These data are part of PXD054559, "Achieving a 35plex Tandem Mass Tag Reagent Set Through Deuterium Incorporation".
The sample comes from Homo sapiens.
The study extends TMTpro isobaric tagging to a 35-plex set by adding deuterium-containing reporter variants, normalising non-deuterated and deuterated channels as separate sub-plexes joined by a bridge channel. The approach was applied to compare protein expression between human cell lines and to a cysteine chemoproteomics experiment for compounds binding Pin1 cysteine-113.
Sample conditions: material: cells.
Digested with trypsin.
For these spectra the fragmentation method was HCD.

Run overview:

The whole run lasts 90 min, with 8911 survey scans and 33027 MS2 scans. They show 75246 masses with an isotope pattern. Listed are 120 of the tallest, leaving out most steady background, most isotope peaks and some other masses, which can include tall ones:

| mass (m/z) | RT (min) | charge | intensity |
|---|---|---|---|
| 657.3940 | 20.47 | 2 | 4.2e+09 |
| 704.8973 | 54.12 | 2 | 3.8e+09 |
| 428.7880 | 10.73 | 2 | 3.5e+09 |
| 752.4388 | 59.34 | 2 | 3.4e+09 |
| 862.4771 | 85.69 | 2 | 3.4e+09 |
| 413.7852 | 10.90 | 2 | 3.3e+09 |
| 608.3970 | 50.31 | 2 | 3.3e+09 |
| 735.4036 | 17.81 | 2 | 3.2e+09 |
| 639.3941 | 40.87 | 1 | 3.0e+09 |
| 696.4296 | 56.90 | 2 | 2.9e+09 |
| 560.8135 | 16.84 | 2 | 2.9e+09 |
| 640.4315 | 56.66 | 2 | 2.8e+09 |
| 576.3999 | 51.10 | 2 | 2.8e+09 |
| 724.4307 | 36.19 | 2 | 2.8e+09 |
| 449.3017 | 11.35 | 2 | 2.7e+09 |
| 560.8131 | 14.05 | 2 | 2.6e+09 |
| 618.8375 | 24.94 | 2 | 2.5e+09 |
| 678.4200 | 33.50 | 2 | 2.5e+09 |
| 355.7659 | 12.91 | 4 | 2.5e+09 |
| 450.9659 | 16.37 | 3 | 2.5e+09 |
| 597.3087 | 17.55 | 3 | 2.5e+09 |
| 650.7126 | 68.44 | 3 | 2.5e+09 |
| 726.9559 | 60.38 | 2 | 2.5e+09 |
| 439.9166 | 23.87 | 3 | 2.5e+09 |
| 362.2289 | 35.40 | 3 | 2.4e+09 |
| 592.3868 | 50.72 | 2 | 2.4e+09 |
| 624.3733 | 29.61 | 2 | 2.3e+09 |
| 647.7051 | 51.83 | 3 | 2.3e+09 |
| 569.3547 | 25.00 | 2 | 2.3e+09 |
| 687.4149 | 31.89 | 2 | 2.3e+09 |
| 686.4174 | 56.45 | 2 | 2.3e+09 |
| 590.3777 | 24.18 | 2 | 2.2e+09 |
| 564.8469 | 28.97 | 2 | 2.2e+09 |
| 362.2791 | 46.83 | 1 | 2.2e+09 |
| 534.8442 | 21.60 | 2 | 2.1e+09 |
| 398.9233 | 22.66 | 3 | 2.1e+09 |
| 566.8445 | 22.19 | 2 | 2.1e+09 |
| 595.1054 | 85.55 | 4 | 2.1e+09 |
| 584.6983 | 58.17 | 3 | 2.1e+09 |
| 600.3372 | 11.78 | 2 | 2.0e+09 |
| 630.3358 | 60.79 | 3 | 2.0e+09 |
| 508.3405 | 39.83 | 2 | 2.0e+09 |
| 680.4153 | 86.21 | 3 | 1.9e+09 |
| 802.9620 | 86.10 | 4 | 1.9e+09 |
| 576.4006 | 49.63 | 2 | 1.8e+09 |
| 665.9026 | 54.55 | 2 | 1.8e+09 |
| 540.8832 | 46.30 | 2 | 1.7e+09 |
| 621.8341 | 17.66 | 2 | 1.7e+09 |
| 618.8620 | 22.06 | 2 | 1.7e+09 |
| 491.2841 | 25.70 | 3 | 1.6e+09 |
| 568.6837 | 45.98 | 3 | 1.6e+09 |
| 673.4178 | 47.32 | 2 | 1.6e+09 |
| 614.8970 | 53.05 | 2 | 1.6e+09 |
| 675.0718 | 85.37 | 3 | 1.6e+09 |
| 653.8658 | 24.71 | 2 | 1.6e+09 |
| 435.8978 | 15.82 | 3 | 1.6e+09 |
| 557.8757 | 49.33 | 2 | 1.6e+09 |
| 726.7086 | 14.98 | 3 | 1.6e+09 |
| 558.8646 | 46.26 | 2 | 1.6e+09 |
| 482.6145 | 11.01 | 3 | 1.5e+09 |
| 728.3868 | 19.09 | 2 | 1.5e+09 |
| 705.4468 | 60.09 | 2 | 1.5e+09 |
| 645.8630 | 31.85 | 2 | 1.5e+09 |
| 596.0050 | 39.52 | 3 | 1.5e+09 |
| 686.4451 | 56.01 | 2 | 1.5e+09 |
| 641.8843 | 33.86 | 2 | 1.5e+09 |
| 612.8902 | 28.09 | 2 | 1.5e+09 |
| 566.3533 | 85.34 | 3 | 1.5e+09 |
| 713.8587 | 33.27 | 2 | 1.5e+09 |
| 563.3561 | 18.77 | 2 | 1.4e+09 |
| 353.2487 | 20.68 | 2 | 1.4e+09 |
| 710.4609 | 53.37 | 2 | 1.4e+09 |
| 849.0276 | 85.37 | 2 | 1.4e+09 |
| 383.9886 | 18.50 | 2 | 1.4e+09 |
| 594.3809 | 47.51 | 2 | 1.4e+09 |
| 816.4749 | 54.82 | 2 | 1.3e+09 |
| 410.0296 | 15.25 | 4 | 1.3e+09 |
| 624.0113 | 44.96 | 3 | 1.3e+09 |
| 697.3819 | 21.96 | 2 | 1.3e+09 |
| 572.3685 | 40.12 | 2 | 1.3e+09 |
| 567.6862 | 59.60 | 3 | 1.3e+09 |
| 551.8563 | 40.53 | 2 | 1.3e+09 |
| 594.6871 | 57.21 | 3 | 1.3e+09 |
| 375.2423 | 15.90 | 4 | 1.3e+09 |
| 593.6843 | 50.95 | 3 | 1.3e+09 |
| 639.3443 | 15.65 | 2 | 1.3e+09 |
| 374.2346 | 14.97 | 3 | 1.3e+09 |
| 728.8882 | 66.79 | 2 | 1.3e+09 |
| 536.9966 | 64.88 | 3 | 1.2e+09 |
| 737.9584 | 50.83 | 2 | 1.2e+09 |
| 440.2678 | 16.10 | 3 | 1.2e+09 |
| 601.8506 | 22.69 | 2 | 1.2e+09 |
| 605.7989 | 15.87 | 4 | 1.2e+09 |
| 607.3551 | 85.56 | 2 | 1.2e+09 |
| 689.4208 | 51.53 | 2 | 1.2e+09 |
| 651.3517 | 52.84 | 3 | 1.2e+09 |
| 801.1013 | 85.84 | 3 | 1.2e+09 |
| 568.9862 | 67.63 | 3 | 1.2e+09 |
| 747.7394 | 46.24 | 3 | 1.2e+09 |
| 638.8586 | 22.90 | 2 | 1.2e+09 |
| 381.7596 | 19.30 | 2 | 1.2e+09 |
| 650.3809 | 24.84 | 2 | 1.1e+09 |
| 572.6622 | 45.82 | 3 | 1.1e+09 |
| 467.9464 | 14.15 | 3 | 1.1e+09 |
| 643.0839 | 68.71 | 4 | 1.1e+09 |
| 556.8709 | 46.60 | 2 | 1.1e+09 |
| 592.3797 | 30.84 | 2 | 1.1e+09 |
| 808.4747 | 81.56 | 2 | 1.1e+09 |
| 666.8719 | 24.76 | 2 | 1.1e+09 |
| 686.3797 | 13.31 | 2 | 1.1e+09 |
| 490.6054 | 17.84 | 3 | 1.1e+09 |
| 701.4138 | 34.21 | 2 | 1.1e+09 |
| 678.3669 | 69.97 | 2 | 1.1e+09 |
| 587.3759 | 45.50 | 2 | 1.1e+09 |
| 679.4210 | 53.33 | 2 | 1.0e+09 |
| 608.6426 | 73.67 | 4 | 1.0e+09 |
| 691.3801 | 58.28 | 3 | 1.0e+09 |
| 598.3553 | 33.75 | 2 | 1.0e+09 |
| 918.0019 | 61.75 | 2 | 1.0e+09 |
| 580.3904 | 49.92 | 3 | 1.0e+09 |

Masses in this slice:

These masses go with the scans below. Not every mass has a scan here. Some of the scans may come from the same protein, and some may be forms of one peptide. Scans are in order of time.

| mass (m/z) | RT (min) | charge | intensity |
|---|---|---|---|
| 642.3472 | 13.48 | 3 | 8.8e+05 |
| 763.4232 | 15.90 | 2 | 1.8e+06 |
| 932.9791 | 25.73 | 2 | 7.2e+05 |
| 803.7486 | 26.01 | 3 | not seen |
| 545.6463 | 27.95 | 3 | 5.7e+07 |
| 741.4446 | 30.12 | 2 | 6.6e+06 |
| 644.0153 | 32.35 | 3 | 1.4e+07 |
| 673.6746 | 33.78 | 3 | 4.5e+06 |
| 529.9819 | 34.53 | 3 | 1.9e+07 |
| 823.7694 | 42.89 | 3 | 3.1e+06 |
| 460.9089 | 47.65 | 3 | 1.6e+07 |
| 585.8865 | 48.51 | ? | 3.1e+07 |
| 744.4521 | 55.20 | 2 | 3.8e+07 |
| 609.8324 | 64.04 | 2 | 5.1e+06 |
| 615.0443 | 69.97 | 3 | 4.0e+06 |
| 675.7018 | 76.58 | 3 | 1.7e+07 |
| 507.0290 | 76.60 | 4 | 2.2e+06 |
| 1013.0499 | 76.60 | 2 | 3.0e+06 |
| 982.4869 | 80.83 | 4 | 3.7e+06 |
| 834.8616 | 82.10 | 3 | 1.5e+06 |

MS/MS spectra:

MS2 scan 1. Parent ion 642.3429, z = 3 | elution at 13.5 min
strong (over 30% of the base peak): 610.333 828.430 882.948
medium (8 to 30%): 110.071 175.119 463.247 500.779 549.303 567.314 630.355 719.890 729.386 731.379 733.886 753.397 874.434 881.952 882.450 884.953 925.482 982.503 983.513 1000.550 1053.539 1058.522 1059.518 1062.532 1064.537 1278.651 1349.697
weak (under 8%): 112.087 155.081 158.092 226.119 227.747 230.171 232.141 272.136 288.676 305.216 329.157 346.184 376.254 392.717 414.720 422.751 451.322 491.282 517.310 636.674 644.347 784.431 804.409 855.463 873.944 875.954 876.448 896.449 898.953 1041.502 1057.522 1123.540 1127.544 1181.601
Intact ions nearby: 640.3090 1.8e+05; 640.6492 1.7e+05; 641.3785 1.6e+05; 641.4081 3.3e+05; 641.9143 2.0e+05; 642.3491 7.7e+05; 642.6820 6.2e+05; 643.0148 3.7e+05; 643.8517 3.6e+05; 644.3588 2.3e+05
Match: [TMTpro]-DRAPGAAGPPSGQIGNR
Estimated confidence: 90%
Not ruled out: none found
Protein: Protein FAM219B (FAM219B, Q5XKK7)
Fragment assignments: 828.430 (y8); 753.397 (y16^2); 500.779 (b8^2); 175.119 (y1); 1278.651 (y14); 733.886 (b13^2); 925.482 (y9); 983.513 (b8-17); 982.503 (y10); 463.247 (y9^2); 731.379 (y7); 1000.550 (b8); 1053.539 (y11); 1349.697 (y15); 630.355 (b3-17); 549.303 (b9^2); 876.448 (b16^2 iso1); 288.676 (b2^2); 644.347 (y6); 346.184 (y3); 112.087 (imm(R-17)); 155.081 (internal PG); 855.463 (b6-17); 392.717 (b5-17^2); 875.954 (b16^2); 414.720 (y8^2); 158.092 (y1-17); 1181.601 (y13); 784.431 (b5-17); 329.157 (y3-17); 226.119 (internal APG); 305.216 (tag ion); 272.136 (y2-17); 636.674 (precursor-17^3)

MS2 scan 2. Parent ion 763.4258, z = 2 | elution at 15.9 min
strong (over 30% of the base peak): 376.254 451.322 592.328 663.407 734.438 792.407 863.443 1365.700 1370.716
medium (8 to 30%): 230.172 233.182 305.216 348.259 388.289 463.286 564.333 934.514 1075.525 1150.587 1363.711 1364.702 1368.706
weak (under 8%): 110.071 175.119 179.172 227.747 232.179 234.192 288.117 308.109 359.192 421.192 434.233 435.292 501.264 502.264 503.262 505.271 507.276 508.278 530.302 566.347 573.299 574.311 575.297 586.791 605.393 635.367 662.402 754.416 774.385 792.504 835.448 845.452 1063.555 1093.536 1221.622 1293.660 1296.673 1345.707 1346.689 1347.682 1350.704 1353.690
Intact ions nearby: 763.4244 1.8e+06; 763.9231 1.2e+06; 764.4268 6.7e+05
Match: [TMTpro]-ASEAEAPDK[TMTpro]
Estimated confidence: 90%
Not ruled out: none found
Protein: CDKN2A-interacting protein (CDKN2AIP, Q9NXV6)
Fragment assignments: 663.407 (y3); 792.407 (b5); 863.443 (b6); 451.322 (y1); 734.438 (y4); 592.328 (b3); 376.254 (b1); 305.216 (tag ion); 1075.525 (b8); 463.286 (b2); 934.514 (y6); 1150.587 (y8); 348.259 (a1); 564.333 (a3); 835.448 (a6); 566.347 (y2); 754.416 (precursor-18^2); 845.452 (y5-18); 574.311 (b3-18); 1063.555 (y7); 288.117 (internal SEA); 435.292 (a2); 774.385 (b5-18)

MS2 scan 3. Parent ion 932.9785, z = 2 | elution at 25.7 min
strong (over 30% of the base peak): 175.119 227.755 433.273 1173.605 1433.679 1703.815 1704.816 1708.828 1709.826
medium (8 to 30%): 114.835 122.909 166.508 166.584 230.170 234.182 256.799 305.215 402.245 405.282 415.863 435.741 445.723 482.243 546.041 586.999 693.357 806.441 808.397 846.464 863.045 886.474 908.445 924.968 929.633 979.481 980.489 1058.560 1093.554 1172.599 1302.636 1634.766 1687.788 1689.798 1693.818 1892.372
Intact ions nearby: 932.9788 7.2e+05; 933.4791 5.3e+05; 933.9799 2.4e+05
Match: [TMTpro]-QMENTALQNEVQR
Estimated confidence: 99%
Not ruled out: none found
Protein: Thyroid receptor-interacting protein 11 (TRIP11, Q15643)
Fragment assignments: 175.119 (y1); 433.273 (b1); 1173.605 (y10 iso1); 1172.599 (y10); 305.215 (tag ion); 402.245 (y3); 693.357 (b3); 886.474 (y7); 405.282 (a1); 979.481 (b6); 908.445 (b5); 1058.560 (y9)

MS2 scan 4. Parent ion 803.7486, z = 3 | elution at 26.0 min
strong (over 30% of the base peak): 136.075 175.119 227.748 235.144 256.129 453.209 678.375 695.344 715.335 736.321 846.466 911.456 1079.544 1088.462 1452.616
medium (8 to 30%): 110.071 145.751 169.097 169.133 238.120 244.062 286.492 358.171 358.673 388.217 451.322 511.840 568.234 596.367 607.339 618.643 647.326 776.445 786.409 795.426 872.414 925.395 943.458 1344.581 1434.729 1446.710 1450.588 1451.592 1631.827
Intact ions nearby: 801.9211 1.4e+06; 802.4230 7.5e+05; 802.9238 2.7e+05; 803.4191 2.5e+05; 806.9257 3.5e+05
Match: [TMTpro]-SSGAAPAPASASAPAPVPGGEAER
Estimated confidence: 90%
Not ruled out: none found
Protein: Spastin (SPAST, Q9UBP0)
Fragment assignments: 1079.544 (y11); 846.466 (b7); 678.375 (b5); 175.119 (y1); 715.335 (y7); 256.129 (internal PAS); 911.456 (y9); 607.339 (b4); 238.120 (internal PAS-18); 358.171 (y7^2)
Another precursor seems to contribute: [TMTpro]-YTMGDAPDYDR [z=2] - 453.209 (y3); 568.234 (y4); 736.321 (y6); 872.414 (b5)

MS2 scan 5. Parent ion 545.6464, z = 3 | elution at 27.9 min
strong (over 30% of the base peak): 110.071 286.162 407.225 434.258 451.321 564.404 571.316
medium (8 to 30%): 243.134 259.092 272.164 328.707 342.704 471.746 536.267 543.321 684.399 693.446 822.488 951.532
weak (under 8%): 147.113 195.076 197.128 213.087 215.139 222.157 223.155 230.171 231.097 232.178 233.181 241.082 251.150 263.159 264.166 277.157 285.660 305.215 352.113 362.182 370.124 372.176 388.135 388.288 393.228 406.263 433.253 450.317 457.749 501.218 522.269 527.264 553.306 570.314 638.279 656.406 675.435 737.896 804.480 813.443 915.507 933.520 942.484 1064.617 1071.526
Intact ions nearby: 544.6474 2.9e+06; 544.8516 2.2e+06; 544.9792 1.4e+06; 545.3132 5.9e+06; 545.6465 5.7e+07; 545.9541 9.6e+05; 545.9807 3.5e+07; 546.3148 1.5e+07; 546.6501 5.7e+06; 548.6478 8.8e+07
Match: [TMTpro]-EHLEEEIK[TMTpro]
Estimated confidence: 99%
Not ruled out: none found
Protein: Thyroid receptor-interacting protein 11 (TRIP11, Q15643)
Fragment assignments: 571.316 (b2); 434.258 (b1); 286.162 (b2^2); 451.321 (y1); 110.071 (imm(H)); 407.225 (b4^2); 564.404 (y2); 471.746 (b5^2); 342.704 (b3^2); 543.321 (a2); 822.488 (y4); 693.446 (y3); 536.267 (b6^2); 684.399 (b3); 951.532 (y5); 243.134 (internal LE); 259.092 (internal EE); 241.082 (internal EE-18); 305.215 (tag ion); 215.139 (internal LE-28); 813.443 (b4); 406.263 (a1); 1071.526 (b6); 675.435 (y3-18); 804.480 (y4-18); 933.520 (y5-18); 656.406 (a3); 231.097 (internal EE-28); 251.150 (internal HL); 942.484 (b5); 388.135 (internal EEE); 527.264 (b6-18^2); 372.176 (internal LEE); 223.155 (internal HL-28); 1064.617 (y6); 370.124 (internal EEE-18); 501.218 (internal LEEE); 553.306 (b2-18); 277.157 (b2-18^2)

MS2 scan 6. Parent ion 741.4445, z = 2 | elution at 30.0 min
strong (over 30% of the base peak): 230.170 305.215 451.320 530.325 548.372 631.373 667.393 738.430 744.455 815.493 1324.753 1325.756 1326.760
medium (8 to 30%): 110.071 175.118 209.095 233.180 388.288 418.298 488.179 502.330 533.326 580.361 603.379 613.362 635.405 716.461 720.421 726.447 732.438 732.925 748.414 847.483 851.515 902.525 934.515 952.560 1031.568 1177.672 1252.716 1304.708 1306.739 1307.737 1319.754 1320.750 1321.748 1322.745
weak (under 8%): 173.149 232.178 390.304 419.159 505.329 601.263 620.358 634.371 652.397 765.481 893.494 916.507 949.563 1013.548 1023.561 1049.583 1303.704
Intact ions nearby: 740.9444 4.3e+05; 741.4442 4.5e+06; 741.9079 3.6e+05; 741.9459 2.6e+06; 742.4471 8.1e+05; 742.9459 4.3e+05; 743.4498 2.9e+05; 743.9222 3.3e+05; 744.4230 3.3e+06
Match: [TMTpro]-LDSQVSPK[TMTpro]
Estimated confidence: 80%
Not ruled out: [TMTpro]-IDSNISPK[TMTpro] 15%
Protein: N-acetyltransferase ESCO1 (ESCO1, Q5FWF5), if the peptide is right
Fragment assignments for the first candidate: 451.320 (y1); 305.215 (tag ion); 548.372 (y2); 732.925 (precursor-17^2); 748.414 (b4); 635.405 (y3); 847.483 (b5); 934.515 (b6); 533.326 (b2); 1031.568 (b7); 716.461 (y4-18); 720.421 (a4); 418.298 (b1); 732.438 (precursor-18^2); 620.358 (b3); 505.329 (a2); 390.304 (a1); 916.507 (b6-18); 949.563 (y6)
Another precursor seems to contribute: [TMTpro]-PQTLASEK[TMTpro] [z=2] - 530.325 (b2); 580.361 (y2); 631.373 (b3); 667.393 (y3); 738.430 (y4); 744.455 (b4); 815.493 (b5); 851.515 (y5); 902.525 (b6); 952.560 (y6)

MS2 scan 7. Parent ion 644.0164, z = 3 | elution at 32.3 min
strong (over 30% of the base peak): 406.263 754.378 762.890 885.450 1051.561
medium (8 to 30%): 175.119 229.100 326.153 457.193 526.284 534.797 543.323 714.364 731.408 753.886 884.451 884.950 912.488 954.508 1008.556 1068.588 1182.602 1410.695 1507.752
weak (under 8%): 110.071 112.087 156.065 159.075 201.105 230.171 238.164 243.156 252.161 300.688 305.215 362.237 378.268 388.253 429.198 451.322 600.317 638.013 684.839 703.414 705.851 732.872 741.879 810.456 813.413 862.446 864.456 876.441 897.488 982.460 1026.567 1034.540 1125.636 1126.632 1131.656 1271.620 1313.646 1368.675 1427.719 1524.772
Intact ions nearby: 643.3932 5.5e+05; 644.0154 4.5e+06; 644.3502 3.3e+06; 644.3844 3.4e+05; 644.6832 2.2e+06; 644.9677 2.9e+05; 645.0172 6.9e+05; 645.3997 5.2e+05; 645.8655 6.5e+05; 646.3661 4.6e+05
Match: [TMTpro]-TPPMMPGSQRPLSAR
Estimated confidence: 90%
Not ruled out: none found
Protein: Erbin (ERBIN, Q96RT1)
Fragment assignments: 762.890 (y14^2); 1051.561 (y10-17); 754.378 (y14-17^2); 406.263 (b1); 175.119 (y1); 543.323 (y5); 714.364 (y13^2); 731.408 (b4); 1068.588 (y10); 457.193 (internal PPMM); 526.284 (y10-17^2); 326.153 (internal PPM); 229.100 (internal PM); 1410.695 (y13-17); 534.797 (y10^2); 954.508 (y9-17); 1507.752 (y14-17); 753.886 (y14-18^2); 1182.602 (y11-17); 378.268 (a1); 1524.772 (y14); 862.446 (b5); 305.215 (tag ion); 1427.719 (y13); 112.087 (imm(R-17)); 201.105 (internal PM-28); 1313.646 (y12-17); 705.851 (y13-17^2); 159.075 (internal SA); 703.414 (a4); 600.317 (y11^2); 638.013 (precursor-18^3); 897.488 (y8-17); 810.456 (y7-17)

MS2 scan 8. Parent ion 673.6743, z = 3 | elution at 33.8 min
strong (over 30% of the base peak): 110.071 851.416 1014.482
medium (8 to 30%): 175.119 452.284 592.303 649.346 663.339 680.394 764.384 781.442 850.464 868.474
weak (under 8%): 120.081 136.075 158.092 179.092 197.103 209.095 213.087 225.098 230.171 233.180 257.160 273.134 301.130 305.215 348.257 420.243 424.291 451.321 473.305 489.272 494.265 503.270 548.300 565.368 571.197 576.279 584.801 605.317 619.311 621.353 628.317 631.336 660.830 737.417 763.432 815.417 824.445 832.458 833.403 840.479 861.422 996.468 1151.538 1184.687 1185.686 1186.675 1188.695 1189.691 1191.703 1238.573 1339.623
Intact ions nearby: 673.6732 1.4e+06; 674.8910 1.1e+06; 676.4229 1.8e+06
Match: [TMTpro]-FLDTSHYSTAGSSSVR
Estimated confidence: 99%
Not ruled out: none found
Protein: Exocyst complex component 4 (EXOC4, Q96A65)
Fragment assignments: 110.071 (imm(H)); 851.416 (y9); 1014.482 (y10); 868.474 (b5); 680.394 (b3); 850.464 (b5-18); 175.119 (y1); 764.384 (y8); 781.442 (b4); 663.339 (y7); 452.284 (b1); 592.303 (y6); 305.215 (tag ion); 565.368 (b2); 136.075 (imm(Y)); 840.479 (a5); 1151.538 (y11); 494.265 (b6-18^2); 503.270 (b6^2); 763.432 (b4-18); 273.134 (internal HY-28); 996.468 (y10-18); 833.403 (y9-18); 197.103 (internal SH-28); 301.130 (internal HY); 1238.573 (y12); 225.098 (internal SH); 158.092 (y1-17); 576.279 (y11^2); 120.081 (imm(F)); 628.317 (b8^2); 584.801 (b7^2); 1339.623 (y13); 424.291 (a1); 619.311 (b8-18^2); 257.160 (y2-17)

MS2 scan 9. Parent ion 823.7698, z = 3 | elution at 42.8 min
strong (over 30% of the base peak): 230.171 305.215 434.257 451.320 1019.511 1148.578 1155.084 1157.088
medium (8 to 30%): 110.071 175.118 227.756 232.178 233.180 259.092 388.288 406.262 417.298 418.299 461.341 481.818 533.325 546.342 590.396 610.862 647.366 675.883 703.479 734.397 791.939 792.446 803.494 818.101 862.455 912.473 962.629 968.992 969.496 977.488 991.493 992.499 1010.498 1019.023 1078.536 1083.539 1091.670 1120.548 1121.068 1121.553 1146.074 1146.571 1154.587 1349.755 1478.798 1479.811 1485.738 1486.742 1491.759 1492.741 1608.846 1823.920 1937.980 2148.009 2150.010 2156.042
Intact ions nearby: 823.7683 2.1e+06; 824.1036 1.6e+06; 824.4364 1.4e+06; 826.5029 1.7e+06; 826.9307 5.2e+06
Match: [TMTpro]-EVNSQEEEEEELLRK[TMTpro]
Estimated confidence: 99%
Not ruled out: none found
Protein: BRCA1-A complex subunit RAP80 (UIMC1, Q96RL1)
Fragment assignments: 434.257 (b1); 451.320 (y1); 305.215 (tag ion); 533.325 (b2); 647.366 (b3); 969.496 (y13^2 iso1); 992.499 (b6 iso1); 991.493 (b6); 818.101 (precursor-17^3); 590.396 (y2-17); 406.262 (a1); 862.455 (b5); 1479.811 (y9 iso1); 1120.548 (b7); 968.992 (y13^2); 481.818 (y5^2); 1478.798 (y9); 1349.755 (y8); 734.397 (b4); 703.479 (y3-17); 417.298 (y4^2); 962.629 (y5); 546.342 (y6^2); 610.862 (y7^2); 1091.670 (y6)

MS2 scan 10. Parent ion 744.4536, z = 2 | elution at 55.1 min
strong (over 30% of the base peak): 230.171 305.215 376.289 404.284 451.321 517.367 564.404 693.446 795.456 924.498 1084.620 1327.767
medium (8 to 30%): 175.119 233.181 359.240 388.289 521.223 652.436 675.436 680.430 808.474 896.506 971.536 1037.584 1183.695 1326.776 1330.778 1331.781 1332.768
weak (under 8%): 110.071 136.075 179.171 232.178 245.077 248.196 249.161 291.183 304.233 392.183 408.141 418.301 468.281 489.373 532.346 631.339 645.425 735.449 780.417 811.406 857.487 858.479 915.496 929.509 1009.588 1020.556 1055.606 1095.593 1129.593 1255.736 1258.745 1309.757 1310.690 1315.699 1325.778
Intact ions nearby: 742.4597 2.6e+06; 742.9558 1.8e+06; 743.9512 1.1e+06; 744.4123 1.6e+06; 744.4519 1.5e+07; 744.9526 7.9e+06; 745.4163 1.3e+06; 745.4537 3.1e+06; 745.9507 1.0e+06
Match: [TMTpro]-YLVDEIK[TMTpro]
Estimated confidence: 70%
Not ruled out: none of these 30%
Protein: Acidic amino acid decarboxylase GADL1 (GADL1, Q6ZQY3), if the peptide is right
Fragment assignments: 451.321 (y1); 924.498 (b5); 795.456 (b4); 305.215 (tag ion); 693.446 (y3); 564.404 (y2); 808.474 (y4); 1037.584 (b6); 680.430 (b3); 896.506 (a5); 675.436 (y3-18); 652.436 (a3); 136.075 (imm(Y)); 468.281 (b1); 1009.588 (a6); 735.449 (precursor-18^2)

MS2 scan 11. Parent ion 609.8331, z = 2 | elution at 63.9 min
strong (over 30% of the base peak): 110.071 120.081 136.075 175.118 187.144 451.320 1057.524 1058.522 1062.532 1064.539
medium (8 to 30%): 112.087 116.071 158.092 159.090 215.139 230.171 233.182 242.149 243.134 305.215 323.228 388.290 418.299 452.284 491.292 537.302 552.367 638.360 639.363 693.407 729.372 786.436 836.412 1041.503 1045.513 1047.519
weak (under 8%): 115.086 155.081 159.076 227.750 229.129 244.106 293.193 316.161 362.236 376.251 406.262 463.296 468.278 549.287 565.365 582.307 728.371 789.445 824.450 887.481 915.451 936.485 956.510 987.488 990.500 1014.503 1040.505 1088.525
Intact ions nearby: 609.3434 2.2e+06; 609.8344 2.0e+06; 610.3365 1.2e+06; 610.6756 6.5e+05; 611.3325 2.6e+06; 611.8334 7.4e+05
Match: [TMTpro]-WFFTSAR
Estimated confidence: 80%
Not ruled out: none of these 20%
Protein: Pre-rRNA-processing protein TSR1 homolog (TSR1, Q2NL82), if the peptide is right
Fragment assignments: 175.118 (y1); 120.081 (imm(F)); 305.215 (tag ion); 158.092 (y1-17); 638.360 (b2); 491.292 (b1); 159.090 (imm(W)); 112.087 (imm(R-17)); 229.129 (y2-17); 728.371 (y6); 316.161 (y3-17); 463.296 (a1)

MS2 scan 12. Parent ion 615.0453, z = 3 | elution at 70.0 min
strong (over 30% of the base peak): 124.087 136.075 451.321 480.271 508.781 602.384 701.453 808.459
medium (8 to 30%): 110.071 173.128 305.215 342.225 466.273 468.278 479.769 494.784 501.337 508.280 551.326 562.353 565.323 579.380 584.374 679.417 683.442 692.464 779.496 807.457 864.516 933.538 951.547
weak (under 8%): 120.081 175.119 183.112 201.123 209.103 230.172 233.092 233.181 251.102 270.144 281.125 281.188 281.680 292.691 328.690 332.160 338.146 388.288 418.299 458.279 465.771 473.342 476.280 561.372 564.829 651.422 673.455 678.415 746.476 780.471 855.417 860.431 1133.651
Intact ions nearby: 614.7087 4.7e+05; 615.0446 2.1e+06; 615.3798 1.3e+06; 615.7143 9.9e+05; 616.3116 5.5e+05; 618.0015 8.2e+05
Match: [TMTpro]-PVTVYSISLQK[TMTpro]
Estimated confidence: 99%
Not ruled out: none found
Protein: Pseudouridylate synthase TRUB1 (TRUB1, Q8WWH5)
Fragment assignments: 701.453 (b4); 136.075 (imm(Y)); 602.384 (b3); 451.321 (y1); 579.380 (y2); 933.538 (b6-18); 584.374 (b3-18); 501.337 (b2); 779.496 (y4); 562.353 (y2-17); 864.516 (b5); 683.442 (b4-18); 951.547 (b6); 305.215 (tag ion); 692.464 (y3); 673.455 (a4); 1133.651 (b8-18); 561.372 (y2-18); 473.342 (a2); 281.680 (y2-17^2)

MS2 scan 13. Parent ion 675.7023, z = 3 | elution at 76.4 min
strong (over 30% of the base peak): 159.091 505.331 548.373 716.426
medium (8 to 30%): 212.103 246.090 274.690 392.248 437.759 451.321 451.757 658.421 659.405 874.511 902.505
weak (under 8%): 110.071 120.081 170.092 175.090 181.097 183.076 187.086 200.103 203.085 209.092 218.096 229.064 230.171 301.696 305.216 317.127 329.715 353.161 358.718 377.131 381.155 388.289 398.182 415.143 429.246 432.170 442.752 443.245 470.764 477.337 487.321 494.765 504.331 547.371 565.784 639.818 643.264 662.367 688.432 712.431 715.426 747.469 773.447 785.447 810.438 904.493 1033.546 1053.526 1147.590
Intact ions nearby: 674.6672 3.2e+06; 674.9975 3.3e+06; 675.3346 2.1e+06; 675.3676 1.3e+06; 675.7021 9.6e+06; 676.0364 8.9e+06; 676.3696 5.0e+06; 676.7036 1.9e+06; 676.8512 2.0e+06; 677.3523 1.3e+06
Match: [TMTpro]-SLPNWMNMAQPK[TMTpro]
Estimated confidence: 99%
Not ruled out: none found
Protein: Exocyst complex component 4 (EXOC4, Q96A65)
Fragment assignments: 548.373 (y2); 716.426 (b4); 159.091 (imm(W)); 505.331 (b2); 451.321 (y1); 902.505 (b5); 392.248 (b1); 659.405 (y3-17); 246.090 (internal MN); 874.511 (a5); 274.690 (y2^2); 212.103 (internal PN); 658.421 (y3-18); 747.469 (y4); 305.216 (tag ion); 477.337 (a2); 1033.546 (b6); 487.321 (b2-18); 1147.590 (b7); 688.432 (a4); 218.096 (internal MN-28); 398.182 (internal PNW); 317.127 (internal NMA); 432.170 (internal NWM); 643.264 (internal PNWMN); 200.103 (internal AQ); 175.090 (internal MA-28); 377.131 (internal MNM); 203.085 (internal MA)

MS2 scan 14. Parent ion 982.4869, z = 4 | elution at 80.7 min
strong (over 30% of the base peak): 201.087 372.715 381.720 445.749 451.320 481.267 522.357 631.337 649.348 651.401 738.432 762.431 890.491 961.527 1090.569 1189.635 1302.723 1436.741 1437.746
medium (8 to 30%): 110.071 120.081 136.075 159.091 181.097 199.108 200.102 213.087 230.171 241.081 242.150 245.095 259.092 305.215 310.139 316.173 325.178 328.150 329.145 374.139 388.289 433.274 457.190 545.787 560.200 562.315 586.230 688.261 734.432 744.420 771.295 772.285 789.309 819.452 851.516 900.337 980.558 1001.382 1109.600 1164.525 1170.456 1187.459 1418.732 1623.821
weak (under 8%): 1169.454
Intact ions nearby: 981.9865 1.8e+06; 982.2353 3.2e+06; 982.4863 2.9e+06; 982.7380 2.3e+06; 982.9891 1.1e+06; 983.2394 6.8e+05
Match: [TMTpro]-QESLQAEVIPDPM[Oxidation]EGEQTWPTEEELSEAK[TMTpro] at M+2
Estimated confidence: 90%
Not ruled out: none found
Protein: Pre-rRNA-processing protein TSR1 homolog (TSR1, Q2NL82)
Fragment assignments: 522.357 (y2); 451.320 (y1); 1090.569 (b7); 738.432 (y4); 762.431 (b4); 890.491 (b5); 1189.635 (b8); 649.348 (b3); 1437.746 (y10 iso1); 1436.741 (y10); 651.401 (y3); 201.087 (internal AE); 1302.723 (b9); 631.337 (b3-18); 961.527 (b6); 159.091 (imm(W)); 562.315 (b2); 851.516 (y5); 433.274 (b1); 310.139 (internal PDP); 374.139 (internal PM[Oxidation]E); 457.190 (internal PTEE); 213.087 (internal PD); 980.558 (y6); 245.095 (internal PM[Oxidation]); 560.200 (internal PM[Oxidation]EGE); 329.145 (internal QAE); 305.215 (tag ion); 744.420 (b4-18); 242.150 (internal LQ); 688.261 (internal PM[Oxidation]EGEQ); 1109.600 (y7); 259.092 (internal EE); 181.097 (internal PT-18); 328.150 (internal PTE); 734.432 (a4); 241.081 (internal EE-18); 199.108 (internal PT); 200.102 (internal QA); 1418.732 (y10-18)

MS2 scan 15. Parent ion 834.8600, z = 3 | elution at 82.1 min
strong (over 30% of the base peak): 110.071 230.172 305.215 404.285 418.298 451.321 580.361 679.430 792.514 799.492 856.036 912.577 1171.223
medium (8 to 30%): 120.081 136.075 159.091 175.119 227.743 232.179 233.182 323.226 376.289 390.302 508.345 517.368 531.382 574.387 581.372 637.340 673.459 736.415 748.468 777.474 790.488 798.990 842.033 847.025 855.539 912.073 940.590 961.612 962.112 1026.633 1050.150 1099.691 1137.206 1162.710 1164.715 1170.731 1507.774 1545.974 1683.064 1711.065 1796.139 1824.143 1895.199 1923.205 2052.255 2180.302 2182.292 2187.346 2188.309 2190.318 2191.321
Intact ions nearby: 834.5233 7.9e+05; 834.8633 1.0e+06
Match: [TMTpro]-VLGVQRPLLQ[Deamidated]STIIVEK[TMTpro]
Estimated confidence: 65%
Not ruled out: [TMTpro]-VLGVQ[Deamidated]RPLLQSTIIVEK[TMTpro] 5%; none of these 30%
Protein: Exocyst complex component 4 (EXOC4, Q96A65), if the peptide is right
Fragment assignments for the first candidate: 451.321 (y1); 912.577 (b14^2); 799.492 (b12^2); 305.215 (tag ion); 856.036 (b13^2); 404.285 (b1); 580.361 (y2); 679.430 (y3); 792.514 (y4); 1050.150 (y16^2); 1026.633 (b16^2); 517.368 (b2); 376.289 (a1); 962.112 (b15^2); 790.488 (b12-18^2); 673.459 (b4); 1683.064 (a13); 574.387 (b3); 2052.255 (b16); 1824.143 (b14); 847.025 (b13-18^2); 940.590 (b6-17); 1796.139 (a14); 1923.205 (b15); 1545.974 (y11); 1711.065 (b13)

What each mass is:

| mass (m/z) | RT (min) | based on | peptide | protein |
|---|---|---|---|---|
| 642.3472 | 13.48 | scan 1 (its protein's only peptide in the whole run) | [TMTpro]-DRAPGAAGPPSGQIGNR | FAM219B (rests on one peptide) |
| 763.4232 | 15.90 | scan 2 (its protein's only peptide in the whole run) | [TMTpro]-ASEAEAPDK[TMTpro] | CDKN2AIP (rests on one peptide) |
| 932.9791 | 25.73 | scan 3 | [TMTpro]-QMENTALQNEVQR | TRIP11 |
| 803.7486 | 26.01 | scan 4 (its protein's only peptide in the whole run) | [TMTpro]-SSGAAPAPASASAPAPVPGGEAER | SPAST (rests on one peptide) |
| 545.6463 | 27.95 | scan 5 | [TMTpro]-EHLEEEIK[TMTpro] | TRIP11 |
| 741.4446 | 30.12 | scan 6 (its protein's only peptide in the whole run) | [TMTpro]-LDSQVSPK[TMTpro] (uncertain) | ESCO1, if the peptide is right (rests on one peptide) |
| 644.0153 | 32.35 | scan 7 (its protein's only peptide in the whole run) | [TMTpro]-TPPMMPGSQRPLSAR | ERBIN (rests on one peptide) |
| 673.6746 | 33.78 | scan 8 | [TMTpro]-FLDTSHYSTAGSSSVR | EXOC4 |
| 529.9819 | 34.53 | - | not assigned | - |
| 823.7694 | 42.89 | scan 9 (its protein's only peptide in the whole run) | [TMTpro]-EVNSQEEEEEELLRK[TMTpro] | UIMC1 (rests on one peptide) |
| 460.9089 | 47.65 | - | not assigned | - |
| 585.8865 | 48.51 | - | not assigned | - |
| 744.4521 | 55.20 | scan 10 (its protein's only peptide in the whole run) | [TMTpro]-YLVDEIK[TMTpro] (uncertain) | GADL1, if the peptide is right (rests on one peptide) |
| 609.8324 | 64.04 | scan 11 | [TMTpro]-WFFTSAR (uncertain) | TSR1, if the peptide is right |
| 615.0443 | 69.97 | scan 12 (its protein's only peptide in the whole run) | [TMTpro]-PVTVYSISLQK[TMTpro] | TRUB1 (rests on one peptide) |
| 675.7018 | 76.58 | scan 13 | [TMTpro]-SLPNWMNMAQPK[TMTpro] | EXOC4 |
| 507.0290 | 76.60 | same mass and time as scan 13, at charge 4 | [TMTpro]-SLPNWMNMAQPK[TMTpro] | EXOC4 |
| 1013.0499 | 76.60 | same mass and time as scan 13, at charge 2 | [TMTpro]-SLPNWMNMAQPK[TMTpro] | EXOC4 |
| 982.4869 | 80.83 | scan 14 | [TMTpro]-QESLQAEVIPDPM[Oxidation]EGEQTWPTEEELSEAK[TMTpro] at M+2 | TSR1 |
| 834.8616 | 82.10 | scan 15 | [TMTpro]-VLGVQRPLLQ[Deamidated]STIIVEK[TMTpro] (uncertain) | EXOC4, if the peptide is right |

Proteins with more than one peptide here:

- Scans 3 and 5: 2 peptides of Thyroid receptor-interacting protein 11 (TRIP11, Q15643). These scans cover residues 906-913 and 1557-1569 of its 1979 residues.
- Scans 8 and 13: 2 peptides of Exocyst complex component 4 (EXOC4, Q96A65). These scans cover residues 241-256 and 651-662 of its 974 residues. Scan 15 may belong here too.